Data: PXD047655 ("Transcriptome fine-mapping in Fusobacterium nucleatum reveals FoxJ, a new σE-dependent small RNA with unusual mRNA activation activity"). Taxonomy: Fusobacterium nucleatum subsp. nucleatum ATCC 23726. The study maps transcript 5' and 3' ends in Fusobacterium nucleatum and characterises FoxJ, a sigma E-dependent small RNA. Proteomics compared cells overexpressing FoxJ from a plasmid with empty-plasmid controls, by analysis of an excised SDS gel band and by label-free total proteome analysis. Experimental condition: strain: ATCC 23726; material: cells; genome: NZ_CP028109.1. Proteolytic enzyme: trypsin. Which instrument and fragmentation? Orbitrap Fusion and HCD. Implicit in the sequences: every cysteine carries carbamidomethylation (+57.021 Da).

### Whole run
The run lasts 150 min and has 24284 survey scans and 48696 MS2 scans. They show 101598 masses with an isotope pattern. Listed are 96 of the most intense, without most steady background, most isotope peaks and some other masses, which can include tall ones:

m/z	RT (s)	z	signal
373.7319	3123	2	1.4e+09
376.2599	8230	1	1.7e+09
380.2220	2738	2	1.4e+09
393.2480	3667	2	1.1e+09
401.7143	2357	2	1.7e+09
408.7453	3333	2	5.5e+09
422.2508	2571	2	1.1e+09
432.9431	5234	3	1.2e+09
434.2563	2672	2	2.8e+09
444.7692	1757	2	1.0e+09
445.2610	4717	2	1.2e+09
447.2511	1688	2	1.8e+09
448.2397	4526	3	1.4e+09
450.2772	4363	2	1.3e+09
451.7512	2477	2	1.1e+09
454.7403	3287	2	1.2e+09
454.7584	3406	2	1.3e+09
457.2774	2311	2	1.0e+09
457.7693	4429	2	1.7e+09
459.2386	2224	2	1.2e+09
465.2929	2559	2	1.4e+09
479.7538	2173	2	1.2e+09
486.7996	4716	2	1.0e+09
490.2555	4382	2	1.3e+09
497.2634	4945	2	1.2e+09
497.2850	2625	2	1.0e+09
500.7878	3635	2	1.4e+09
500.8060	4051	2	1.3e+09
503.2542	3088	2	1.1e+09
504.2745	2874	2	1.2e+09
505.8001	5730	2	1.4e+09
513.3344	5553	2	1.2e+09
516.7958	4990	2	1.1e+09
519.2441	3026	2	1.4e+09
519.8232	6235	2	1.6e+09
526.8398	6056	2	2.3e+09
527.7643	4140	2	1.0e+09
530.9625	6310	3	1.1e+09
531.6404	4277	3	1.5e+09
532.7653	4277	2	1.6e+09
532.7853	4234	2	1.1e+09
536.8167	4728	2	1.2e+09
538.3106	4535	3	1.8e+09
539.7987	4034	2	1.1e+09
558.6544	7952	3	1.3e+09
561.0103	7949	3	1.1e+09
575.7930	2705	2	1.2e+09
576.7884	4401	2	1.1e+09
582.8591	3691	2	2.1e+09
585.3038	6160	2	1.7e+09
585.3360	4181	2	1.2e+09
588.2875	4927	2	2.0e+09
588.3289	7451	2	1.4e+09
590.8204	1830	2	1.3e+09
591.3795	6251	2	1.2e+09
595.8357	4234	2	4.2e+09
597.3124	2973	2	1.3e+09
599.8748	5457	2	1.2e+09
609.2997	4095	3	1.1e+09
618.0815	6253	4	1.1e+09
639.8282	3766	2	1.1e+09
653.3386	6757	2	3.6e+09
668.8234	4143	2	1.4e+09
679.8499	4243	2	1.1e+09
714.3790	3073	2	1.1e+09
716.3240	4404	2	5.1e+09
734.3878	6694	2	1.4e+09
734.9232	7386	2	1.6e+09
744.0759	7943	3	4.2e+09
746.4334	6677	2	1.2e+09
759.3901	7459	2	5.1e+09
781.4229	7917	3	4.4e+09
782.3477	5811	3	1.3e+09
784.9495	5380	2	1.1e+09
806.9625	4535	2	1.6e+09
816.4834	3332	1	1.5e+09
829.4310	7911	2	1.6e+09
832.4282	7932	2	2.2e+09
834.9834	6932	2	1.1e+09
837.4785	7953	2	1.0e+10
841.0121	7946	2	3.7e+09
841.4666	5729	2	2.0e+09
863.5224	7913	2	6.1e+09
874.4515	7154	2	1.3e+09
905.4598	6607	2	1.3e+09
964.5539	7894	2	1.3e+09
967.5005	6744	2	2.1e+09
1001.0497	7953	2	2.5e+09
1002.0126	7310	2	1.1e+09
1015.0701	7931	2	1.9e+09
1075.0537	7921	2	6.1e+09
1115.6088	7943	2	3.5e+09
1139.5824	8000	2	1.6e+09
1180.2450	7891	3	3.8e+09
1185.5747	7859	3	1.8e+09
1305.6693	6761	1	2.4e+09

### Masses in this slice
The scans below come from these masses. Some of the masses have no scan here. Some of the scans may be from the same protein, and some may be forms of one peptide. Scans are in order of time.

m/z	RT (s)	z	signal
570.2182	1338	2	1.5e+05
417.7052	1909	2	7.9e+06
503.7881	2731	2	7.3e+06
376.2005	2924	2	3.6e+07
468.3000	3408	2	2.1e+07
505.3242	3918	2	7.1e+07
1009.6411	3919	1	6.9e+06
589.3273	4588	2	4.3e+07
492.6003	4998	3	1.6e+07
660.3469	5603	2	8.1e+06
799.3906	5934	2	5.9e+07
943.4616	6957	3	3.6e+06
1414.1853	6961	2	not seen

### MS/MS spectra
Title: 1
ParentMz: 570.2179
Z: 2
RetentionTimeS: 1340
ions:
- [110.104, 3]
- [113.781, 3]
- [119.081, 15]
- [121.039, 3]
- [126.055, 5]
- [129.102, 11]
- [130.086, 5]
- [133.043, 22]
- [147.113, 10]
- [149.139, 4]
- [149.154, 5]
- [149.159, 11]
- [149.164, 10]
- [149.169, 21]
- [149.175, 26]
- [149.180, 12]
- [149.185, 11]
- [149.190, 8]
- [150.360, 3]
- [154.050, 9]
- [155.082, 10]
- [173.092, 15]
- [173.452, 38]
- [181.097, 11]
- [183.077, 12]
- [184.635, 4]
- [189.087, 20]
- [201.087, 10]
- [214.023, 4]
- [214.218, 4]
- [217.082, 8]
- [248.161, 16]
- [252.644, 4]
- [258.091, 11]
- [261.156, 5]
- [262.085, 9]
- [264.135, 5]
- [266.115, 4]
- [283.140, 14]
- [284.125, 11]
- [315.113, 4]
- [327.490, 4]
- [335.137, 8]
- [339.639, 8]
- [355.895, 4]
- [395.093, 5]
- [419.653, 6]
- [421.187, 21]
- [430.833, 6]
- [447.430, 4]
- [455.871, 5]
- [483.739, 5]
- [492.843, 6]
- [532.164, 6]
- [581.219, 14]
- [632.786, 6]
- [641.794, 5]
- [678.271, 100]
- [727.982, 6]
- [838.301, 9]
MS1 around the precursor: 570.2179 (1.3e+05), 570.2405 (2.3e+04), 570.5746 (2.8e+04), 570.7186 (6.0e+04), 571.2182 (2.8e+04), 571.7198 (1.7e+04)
Best hit: EATCPCCGGK (99%)
Peaks accounted for: 129.102 is y1-H2O; 130.086 is y1-NH3; 133.043 is imm C(cam); 147.113 is y1; 173.092 is a2; 183.077 is b2-H2O; 201.087 is b2; 261.156 is y3; 284.125 is b3-H2O; 339.639 is y6(2+); 419.653 is y7(2+); 421.187 is y4; 532.164 is int. PCCGG; 581.219 is y5; 678.271 is y6; 838.301 is y7

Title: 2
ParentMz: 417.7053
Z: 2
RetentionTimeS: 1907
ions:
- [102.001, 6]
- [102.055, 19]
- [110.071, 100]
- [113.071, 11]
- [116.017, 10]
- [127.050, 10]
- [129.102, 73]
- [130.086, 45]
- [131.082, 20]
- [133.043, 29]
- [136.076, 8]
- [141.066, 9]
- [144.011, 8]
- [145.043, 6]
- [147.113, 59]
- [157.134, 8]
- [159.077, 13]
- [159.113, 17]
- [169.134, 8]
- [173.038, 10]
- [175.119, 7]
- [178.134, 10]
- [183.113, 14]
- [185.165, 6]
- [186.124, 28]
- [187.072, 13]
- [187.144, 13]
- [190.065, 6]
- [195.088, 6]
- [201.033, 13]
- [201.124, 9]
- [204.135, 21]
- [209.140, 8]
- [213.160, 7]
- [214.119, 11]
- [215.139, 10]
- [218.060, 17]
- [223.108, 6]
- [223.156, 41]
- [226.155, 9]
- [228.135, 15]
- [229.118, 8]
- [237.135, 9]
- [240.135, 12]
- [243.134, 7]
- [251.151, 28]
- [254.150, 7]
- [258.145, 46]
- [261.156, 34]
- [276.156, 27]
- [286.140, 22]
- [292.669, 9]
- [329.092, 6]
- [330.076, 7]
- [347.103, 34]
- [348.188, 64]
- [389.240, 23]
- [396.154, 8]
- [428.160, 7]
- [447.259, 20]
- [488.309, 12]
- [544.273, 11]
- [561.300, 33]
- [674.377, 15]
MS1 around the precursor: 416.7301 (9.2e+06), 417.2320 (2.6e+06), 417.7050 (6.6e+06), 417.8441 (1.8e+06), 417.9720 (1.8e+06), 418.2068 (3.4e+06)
Best hit: CGEVLEK (99%)
Peaks accounted for: 102.055 is imm E; 129.102 is y1-H2O; 130.086 is y1-NH3; 133.043 is a1; 147.113 is y1; 190.065 is a2; 218.060 is b2; 258.145 is y2-H2O; 276.156 is y2; 286.140 is int. GEV; 329.092 is b3-H2O; 347.103 is b3; 389.240 is y3; 428.160 is b4-H2O; 488.309 is y4; 674.377 is y6

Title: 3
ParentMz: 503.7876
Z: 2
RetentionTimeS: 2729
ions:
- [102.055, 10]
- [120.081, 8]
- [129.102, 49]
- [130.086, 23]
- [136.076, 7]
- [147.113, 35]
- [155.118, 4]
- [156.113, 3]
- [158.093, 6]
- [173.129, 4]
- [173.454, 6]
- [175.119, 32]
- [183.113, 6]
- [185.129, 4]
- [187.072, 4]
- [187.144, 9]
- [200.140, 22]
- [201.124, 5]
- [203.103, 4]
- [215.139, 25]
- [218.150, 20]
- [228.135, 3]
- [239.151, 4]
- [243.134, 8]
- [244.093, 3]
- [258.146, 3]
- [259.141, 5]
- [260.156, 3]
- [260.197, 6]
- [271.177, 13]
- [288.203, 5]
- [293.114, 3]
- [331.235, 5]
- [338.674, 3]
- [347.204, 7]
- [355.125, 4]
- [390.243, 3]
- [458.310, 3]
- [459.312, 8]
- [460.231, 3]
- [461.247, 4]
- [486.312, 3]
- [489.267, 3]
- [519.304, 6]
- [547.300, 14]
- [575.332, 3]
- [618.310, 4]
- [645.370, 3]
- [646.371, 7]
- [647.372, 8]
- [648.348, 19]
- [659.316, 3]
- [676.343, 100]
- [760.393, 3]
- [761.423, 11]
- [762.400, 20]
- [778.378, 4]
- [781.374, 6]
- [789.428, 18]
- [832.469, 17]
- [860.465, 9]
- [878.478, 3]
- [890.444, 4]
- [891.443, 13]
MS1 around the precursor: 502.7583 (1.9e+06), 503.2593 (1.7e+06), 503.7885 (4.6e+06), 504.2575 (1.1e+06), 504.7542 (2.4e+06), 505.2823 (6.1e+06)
Best hit: VRGSFEIAK (98%)
Peaks accounted for: 102.055 is imm E; 120.081 is imm F; 129.102 is y1-H2O; 130.086 is y1-NH3; 147.113 is y1; 200.140 is y2-H2O; 201.124 is y2-NH3; 218.150 is y2; 239.151 is b2-NH3; 331.235 is y3; 338.674 is b6(2+); 519.304 is a5; 547.300 is b5; 648.348 is a6; 659.316 is b6-NH3; 676.343 is b6; 789.428 is b7; 832.469 is a8; 860.465 is b8

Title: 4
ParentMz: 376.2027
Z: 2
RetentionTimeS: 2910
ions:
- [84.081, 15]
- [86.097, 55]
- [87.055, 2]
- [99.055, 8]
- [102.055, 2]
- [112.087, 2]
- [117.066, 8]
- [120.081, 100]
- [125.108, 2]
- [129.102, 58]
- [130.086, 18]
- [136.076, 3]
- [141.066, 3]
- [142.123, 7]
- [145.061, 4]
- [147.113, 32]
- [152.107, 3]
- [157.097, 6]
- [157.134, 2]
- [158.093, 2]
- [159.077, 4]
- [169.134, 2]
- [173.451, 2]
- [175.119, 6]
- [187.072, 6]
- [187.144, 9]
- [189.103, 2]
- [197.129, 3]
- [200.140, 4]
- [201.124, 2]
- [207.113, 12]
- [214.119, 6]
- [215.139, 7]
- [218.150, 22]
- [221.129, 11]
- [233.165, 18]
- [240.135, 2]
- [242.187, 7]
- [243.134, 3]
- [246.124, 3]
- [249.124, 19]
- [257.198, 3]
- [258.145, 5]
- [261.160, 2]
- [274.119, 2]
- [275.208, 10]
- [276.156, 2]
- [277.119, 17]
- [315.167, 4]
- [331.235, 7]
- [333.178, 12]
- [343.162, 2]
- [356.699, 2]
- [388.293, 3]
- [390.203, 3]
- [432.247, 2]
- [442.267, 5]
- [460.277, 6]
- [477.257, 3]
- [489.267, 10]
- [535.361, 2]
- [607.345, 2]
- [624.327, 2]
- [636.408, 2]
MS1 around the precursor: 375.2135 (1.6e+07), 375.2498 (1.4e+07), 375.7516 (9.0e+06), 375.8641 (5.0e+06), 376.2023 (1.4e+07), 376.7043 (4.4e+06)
Against scan 3, the neutral mass is about 255.17 Da lighter. The peaks in common include scan 3's y1, y2 and y3.
Best hit: GSFEIAK (90%)
Peaks accounted for: 84.081 is imm K-NH3; 86.097 is imm L/I; 102.055 is imm E; 117.066 is a2; 120.081 is imm F; 129.102 is y1-H2O; 130.086 is y1-NH3; 145.061 is b2; 147.113 is y1; 200.140 is y2-H2O; 201.124 is y2-NH3; 215.139 is int. EI-CO; 218.150 is y2; 243.134 is int. EI; 249.124 is int. FE-CO; 274.119 is b3-H2O; 277.119 is int. FE; 331.235 is y3; 390.203 is int. FEI; 442.267 is y4-H2O; 460.277 is y4; 607.345 is y5

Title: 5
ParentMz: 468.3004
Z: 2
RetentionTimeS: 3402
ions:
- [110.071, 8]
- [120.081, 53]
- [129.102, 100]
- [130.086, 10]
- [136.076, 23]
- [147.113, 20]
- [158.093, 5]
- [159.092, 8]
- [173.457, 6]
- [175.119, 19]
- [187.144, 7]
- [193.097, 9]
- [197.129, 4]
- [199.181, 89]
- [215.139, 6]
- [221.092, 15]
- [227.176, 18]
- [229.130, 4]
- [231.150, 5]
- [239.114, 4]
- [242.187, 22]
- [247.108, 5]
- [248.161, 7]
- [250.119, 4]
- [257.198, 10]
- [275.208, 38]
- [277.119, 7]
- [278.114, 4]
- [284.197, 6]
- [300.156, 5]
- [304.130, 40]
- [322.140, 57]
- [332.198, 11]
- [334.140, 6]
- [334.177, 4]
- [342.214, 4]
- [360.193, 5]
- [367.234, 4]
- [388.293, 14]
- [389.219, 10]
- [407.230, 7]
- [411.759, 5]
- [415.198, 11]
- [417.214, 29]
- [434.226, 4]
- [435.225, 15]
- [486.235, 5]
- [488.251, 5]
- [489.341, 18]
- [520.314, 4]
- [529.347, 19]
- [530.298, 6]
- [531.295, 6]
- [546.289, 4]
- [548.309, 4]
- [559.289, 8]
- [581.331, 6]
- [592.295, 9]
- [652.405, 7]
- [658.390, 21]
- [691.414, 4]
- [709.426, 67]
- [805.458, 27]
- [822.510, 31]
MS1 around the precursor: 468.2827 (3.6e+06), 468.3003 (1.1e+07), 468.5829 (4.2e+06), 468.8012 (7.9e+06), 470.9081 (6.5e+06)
Best hit: ILGYTLKK (99%)
Peaks accounted for: 129.102 is y1-H2O; 130.086 is y1-NH3; 136.076 is imm Y; 147.113 is y1; 199.181 is a2; 227.176 is b2; 257.198 is y2-H2O; 275.208 is y2; 284.197 is b3; 304.130 is int. GYT-H2O; 322.140 is int. GYT; 334.177 is int. LGY; 388.293 is y3; 411.759 is y7(2+); 435.225 is int. LGYT; 489.341 is y4; 520.314 is a5; 530.298 is b5-H2O; 548.309 is b5; 652.405 is y5; 691.414 is y6-H2O; 709.426 is y6; 822.510 is y7

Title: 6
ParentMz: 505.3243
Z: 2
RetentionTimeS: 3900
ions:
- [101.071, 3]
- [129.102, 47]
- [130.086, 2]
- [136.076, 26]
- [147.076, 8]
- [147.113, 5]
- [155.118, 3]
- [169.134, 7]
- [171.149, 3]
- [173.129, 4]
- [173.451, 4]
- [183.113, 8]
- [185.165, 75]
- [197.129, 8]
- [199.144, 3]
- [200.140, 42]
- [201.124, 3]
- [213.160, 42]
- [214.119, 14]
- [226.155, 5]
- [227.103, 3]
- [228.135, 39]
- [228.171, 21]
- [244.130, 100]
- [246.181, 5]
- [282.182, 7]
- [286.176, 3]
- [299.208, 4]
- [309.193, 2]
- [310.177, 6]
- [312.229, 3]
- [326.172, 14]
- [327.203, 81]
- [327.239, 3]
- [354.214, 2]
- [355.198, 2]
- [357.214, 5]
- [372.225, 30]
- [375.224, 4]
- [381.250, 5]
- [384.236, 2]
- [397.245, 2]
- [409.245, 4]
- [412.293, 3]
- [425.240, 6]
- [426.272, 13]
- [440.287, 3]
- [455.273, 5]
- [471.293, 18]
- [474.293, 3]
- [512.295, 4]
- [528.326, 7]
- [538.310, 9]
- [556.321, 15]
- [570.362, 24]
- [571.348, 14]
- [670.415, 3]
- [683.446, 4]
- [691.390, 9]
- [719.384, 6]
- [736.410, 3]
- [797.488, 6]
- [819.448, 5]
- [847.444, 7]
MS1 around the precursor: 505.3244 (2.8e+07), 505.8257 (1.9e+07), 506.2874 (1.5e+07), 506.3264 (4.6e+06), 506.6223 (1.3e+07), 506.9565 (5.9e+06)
Best hit: IVNIVVKPQ (99%)
Peaks accounted for: 101.071 is imm Q; 147.076 is y1; 171.149 is int. VV-CO; 185.165 is a2; 199.144 is int. VV; 200.140 is int. NI-CO; 213.160 is b2; 214.119 is int. VN; 226.155 is int. KP; 227.103 is y2-NH3; 228.135 is int. NI; 228.171 is int. VK; 244.130 is y2; 299.208 is a3; 309.193 is b3-H2O; 310.177 is b3-NH3; 312.229 is int. IVV; 327.203 is b3; 327.239 is int. VVK; 354.214 is y3-H2O; 355.198 is y3-NH3; 372.225 is y3; 412.293 is a4; 426.272 is int. VNIV; 440.287 is b4; 471.293 is y4; 570.362 is y5; 683.446 is y6; 797.488 is y7

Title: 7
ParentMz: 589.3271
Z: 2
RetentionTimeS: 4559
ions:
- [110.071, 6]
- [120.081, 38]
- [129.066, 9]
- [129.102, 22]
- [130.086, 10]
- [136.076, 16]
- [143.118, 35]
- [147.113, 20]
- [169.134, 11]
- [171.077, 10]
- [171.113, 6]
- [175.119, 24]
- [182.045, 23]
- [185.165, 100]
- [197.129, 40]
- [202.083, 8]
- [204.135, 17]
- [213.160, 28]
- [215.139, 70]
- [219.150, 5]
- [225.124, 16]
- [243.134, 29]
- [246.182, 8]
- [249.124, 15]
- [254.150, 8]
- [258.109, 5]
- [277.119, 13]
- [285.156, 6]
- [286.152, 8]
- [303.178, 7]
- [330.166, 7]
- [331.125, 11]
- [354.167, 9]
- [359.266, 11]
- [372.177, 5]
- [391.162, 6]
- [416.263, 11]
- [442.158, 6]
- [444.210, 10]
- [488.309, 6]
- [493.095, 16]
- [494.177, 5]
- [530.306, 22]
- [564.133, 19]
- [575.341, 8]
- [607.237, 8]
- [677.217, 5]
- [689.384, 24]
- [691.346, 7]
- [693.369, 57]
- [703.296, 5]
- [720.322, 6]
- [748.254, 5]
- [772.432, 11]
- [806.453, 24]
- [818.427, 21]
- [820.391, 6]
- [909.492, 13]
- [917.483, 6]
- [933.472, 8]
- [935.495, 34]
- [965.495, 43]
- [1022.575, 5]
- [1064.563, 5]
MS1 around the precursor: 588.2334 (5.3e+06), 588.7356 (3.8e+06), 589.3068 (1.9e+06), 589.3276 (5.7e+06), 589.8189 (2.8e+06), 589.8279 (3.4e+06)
Best hit: LVFENSELVK (50%); or LVFENSEIVK (50%)
Mass alone cannot separate the I and L versions.
Peaks accounted for, assuming the first: 120.081 is imm F; 129.102 is y1-H2O; 130.086 is y1-NH3; 147.113 is y1; 185.165 is a2; 213.160 is b2; 246.182 is y2; 330.166 is int. SEL; 331.125 is int. ENS; 359.266 is y3; 391.162 is int. FEN; 444.210 is int. NSEL; 488.309 is y4; 575.341 is y5; 689.384 is y6; 818.427 is y7; 965.495 is y8; 1064.563 is y9
Probable second peptide in the scan: DM[+15.9949]PVGVQIHNIELQR, charge 3, m/z 588.97; its peaks: 175.119 is y1; 303.178 is y2; 416.263 is y3; 772.432 is y6; 909.492 is y7; 1022.575 is y8

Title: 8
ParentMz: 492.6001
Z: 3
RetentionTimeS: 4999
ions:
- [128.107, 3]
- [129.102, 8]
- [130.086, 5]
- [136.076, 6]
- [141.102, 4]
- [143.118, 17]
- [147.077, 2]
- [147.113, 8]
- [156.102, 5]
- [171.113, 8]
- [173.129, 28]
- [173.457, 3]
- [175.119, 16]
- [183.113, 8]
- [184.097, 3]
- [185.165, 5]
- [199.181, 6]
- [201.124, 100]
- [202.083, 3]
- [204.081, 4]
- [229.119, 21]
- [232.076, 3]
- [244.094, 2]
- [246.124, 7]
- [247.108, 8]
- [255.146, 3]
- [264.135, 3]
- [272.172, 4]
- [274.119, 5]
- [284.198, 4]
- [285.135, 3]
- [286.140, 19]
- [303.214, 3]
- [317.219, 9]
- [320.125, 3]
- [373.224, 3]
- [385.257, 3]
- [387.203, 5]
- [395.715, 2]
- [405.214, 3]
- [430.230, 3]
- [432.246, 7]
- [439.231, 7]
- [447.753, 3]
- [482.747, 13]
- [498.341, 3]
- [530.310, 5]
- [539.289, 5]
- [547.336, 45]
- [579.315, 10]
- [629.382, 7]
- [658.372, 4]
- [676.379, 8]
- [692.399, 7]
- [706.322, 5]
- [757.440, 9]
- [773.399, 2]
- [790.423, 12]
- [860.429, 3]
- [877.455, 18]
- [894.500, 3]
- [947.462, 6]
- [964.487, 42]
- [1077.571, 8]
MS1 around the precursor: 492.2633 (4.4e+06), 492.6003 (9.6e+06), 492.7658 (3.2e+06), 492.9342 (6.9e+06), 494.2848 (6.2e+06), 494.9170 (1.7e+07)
Best hit: DLGLLSSNEPFKR (99%)
Peaks accounted for: 143.118 is int. LG-CO; 171.113 is int. LG; 175.119 is y1; 201.124 is a2; 202.083 is int. SN; 229.119 is b2; 244.094 is int. NE; 284.198 is int. LGL; 286.140 is b3; 303.214 is y2; 373.224 is int. PFK; 387.203 is y6-NH3(2+); 395.715 is y6(2+); 430.230 is y7-H2O(2+); 439.231 is y7(2+); 482.747 is y8(2+); 530.310 is y4-NH3; 539.289 is y9(2+); 547.336 is y4; 658.372 is y5-H2O; 676.379 is y5; 773.399 is y6-NH3; 790.423 is y6; 860.429 is y7-NH3; 877.455 is y7; 947.462 is y8-NH3; 964.487 is y8; 1077.571 is y9

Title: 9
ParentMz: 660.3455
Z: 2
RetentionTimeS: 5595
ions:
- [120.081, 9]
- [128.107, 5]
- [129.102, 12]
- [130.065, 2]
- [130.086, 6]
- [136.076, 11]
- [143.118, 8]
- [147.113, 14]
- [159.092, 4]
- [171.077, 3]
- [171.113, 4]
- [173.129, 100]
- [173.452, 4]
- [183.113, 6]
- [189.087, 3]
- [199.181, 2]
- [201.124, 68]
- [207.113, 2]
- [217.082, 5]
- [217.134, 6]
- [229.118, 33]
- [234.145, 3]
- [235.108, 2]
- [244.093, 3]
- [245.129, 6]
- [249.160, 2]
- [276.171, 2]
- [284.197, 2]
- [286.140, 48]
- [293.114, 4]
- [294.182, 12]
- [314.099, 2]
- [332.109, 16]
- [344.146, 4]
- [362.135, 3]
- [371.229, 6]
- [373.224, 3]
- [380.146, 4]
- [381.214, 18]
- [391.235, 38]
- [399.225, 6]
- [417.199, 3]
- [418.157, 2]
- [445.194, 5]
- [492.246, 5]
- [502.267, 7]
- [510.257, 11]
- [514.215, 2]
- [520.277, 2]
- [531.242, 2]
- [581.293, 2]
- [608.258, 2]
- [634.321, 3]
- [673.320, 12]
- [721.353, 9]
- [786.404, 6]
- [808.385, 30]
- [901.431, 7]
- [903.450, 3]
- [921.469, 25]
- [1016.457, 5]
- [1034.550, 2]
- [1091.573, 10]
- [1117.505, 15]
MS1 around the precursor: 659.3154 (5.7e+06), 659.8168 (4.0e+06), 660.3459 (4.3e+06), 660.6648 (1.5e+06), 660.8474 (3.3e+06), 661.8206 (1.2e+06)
Compared with scan 8, the neutral mass is about 156.10 Da lighter. Shared peaks include that scan's b2 and b3. Shifted by that mass: scan 8's y2 to 147.113 (y1 here), y4 to 391.235 (y3 here), y5 to 520.277 (y4 here), y6 to 634.321 (y5 here), y7 to 721.353 (y6 here).
Best hit: DLGLLSSNEPFK (99%)
Peaks accounted for: 120.081 is imm F; 129.102 is y1-H2O; 130.086 is y1-NH3; 143.118 is int. LG-CO; 147.113 is y1; 171.113 is int. LG; 201.124 is a2; 217.134 is int. PF-CO; 229.118 is b2; 244.093 is int. NE; 245.129 is int. PF; 276.171 is y2-H2O; 284.197 is int. LGL; 286.140 is b3; 294.182 is y2; 371.229 is a4; 373.224 is y3-H2O; 381.214 is b4-H2O; 391.235 is y3; 399.225 is b4; 418.157 is int. SSNE; 502.267 is y4-H2O; 520.277 is y4; 634.321 is y5; 721.353 is y6; 808.385 is y7; 903.450 is y8-H2O; 921.469 is y8; 1034.550 is y9; 1091.573 is y10
Probable second peptide in the scan: SITDDLYESFK, charge 2, m/z 659.31; its peaks: 417.199 is b4; 510.257 is y4; 673.320 is y5; 786.404 is y6; 901.431 is y7; 1016.457 is y8; 1117.505 is y9

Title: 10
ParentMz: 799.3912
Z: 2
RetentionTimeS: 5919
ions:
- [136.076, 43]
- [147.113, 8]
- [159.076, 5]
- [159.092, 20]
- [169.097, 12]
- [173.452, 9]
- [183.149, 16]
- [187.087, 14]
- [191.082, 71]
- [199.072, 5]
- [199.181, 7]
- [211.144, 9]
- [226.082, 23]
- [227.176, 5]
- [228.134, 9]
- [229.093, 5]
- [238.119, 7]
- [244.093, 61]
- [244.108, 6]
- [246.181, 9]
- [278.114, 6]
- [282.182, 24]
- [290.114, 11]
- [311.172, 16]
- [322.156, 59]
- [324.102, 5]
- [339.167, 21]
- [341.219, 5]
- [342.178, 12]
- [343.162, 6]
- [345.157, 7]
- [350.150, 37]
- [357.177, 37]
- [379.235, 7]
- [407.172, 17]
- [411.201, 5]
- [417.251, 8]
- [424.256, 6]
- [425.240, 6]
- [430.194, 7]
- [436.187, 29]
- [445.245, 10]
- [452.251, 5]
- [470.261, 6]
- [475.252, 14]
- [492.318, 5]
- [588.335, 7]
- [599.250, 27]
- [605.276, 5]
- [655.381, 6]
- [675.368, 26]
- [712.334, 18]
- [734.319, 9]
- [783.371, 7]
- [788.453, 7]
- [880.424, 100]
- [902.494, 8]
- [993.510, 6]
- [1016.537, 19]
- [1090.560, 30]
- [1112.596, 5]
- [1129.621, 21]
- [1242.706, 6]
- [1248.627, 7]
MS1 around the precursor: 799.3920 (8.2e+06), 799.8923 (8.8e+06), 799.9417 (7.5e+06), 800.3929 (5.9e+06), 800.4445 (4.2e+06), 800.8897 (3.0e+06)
Best hit: YWGTPIPALYCEK (99%)
Peaks accounted for: 136.076 is imm Y; 147.113 is y1; 159.076 is int. GT; 159.092 is imm W; 169.097 is int. PA; 183.149 is int. PI-CO; 211.144 is int. PI; 244.108 is int. WG; 282.182 is int. IPA; 322.156 is a2; 324.102 is int. YC; 345.157 is int. WGT; 350.150 is b2; 379.235 is int. PIPA; 407.172 is b3; 436.187 is y3; 445.245 is int. PALY; 492.318 is int. PIPAL; 599.250 is y4; 605.276 is b5; 655.381 is int. PIPALY; 712.334 is y5; 734.319 is int. PALYCE; 783.371 is y6; 880.424 is y7; 993.510 is y8; 1090.560 is y9; 1248.627 is y11
Probable second peptide in the scan: ENLILNNISLNDVK, charge 2, m/z 799.94; its peaks: 244.093 is b2; 246.181 is y2; 357.177 is b3; 470.261 is b4; 475.252 is y4; 588.335 is y5; 675.368 is y6; 788.453 is y7; 902.494 is y8; 1016.537 is y9; 1129.621 is y10; 1242.706 is y11

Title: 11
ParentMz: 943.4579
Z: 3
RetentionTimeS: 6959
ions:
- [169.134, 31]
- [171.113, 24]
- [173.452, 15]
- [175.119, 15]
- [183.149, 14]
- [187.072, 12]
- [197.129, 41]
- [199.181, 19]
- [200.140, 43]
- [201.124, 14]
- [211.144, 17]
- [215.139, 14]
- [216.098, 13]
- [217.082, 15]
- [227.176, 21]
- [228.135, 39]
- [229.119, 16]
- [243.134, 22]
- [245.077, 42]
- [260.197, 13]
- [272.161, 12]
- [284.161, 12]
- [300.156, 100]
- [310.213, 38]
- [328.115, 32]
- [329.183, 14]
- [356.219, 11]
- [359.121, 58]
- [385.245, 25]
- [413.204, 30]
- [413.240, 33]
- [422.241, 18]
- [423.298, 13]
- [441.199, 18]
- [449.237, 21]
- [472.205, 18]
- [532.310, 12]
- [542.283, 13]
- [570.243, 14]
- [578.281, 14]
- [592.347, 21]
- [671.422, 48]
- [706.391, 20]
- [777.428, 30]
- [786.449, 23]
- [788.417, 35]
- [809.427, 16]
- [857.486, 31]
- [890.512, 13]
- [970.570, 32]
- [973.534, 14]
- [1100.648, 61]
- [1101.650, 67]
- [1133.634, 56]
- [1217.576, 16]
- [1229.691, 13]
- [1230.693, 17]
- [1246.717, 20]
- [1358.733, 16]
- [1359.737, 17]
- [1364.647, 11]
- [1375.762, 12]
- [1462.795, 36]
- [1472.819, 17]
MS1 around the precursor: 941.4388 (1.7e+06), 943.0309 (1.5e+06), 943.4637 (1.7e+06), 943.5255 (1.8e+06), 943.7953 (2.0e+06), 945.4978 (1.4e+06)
Best hit: DENLPVLLPDDIEFSGNGNPLETSNK isolated at M+1 (90%)
Peaks accounted for: 217.082 is a2; 245.077 is b2; 359.121 is b3; 449.237 is y4; 472.205 is b4; 578.281 is y5; 788.417 is y7; 973.534 is b9-H2O; 1217.576 is y12; 1364.647 is y13

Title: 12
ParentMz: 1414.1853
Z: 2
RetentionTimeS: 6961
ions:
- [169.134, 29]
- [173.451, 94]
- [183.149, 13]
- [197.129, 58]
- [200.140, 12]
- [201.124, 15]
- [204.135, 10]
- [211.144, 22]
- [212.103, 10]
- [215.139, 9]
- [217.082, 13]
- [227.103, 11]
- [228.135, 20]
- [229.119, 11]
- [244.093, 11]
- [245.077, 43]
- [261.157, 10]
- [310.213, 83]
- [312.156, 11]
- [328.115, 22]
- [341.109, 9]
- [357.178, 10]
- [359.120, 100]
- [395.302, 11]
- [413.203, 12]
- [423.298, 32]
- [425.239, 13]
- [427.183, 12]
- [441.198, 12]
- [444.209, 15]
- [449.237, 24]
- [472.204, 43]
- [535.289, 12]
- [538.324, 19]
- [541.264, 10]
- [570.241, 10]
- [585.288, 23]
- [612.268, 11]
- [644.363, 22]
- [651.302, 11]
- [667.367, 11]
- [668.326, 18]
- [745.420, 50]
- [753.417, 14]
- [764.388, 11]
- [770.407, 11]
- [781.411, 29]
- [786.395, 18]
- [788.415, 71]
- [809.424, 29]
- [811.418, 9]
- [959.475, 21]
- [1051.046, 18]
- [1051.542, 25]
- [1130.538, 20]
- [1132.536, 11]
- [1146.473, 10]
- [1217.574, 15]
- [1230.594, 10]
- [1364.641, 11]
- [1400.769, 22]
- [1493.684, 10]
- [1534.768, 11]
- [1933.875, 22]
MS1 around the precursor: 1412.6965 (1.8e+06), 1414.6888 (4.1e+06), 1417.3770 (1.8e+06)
Best hit: DENLPVLLPDDIEFSGNGNPLETSNK (99%)
Peaks accounted for: 217.082 is a2; 245.077 is b2; 261.157 is y2; 310.213 is int. LPV; 328.115 is int. PDD; 341.109 is b3-H2O; 357.178 is int. ENL; 359.120 is b3; 423.298 is int. LPVL; 441.198 is int. LPDD; 444.209 is a4; 449.237 is y4; 472.204 is b4; 570.241 is int. PDDIE; 651.302 is b6-NH3; 668.326 is b6; 753.417 is a7; 764.388 is b7-NH3; 770.407 is y7-H2O; 781.411 is b7; 788.415 is y7; 959.475 is y9; 1130.538 is y11; 1217.574 is y12; 1364.641 is y13; 1493.684 is y14; 1933.875 is y18

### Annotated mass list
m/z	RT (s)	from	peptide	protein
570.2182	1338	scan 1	EATCPCCGGK	leuS
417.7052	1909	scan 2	CGEVLEK	leuS
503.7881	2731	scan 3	VRGSFEIAK	leuS
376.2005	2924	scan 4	GSFEIAK	leuS
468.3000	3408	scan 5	ILGYTLKK	leuS
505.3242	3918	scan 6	IVNIVVKPQ	leuS
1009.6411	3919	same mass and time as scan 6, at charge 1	IVNIVVKPQ	leuS
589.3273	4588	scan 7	LVFENSELVK (I or L uncertain)	leuS
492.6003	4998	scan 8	DLGLLSSNEPFKR	leuS
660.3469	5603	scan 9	DLGLLSSNEPFK	leuS
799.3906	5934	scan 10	YWGTPIPALYCEK	leuS
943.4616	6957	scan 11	DENLPVLLPDDIEFSGNGNPLETSNK isolated at M+1	leuS
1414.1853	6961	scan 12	DENLPVLLPDDIEFSGNGNPLETSNK	leuS

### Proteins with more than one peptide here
- Scans 1, 2, 3, 4, 5, 6, 7, 8, 9, 10, 11 and 12: 11 peptides of Leucine--tRNA ligase (leuS, Q8RIQ3). These scans cover residues 427-472, 475-484, 552-564, 668-677, 746-753, 807-815 and 851-859 of its 859 residues.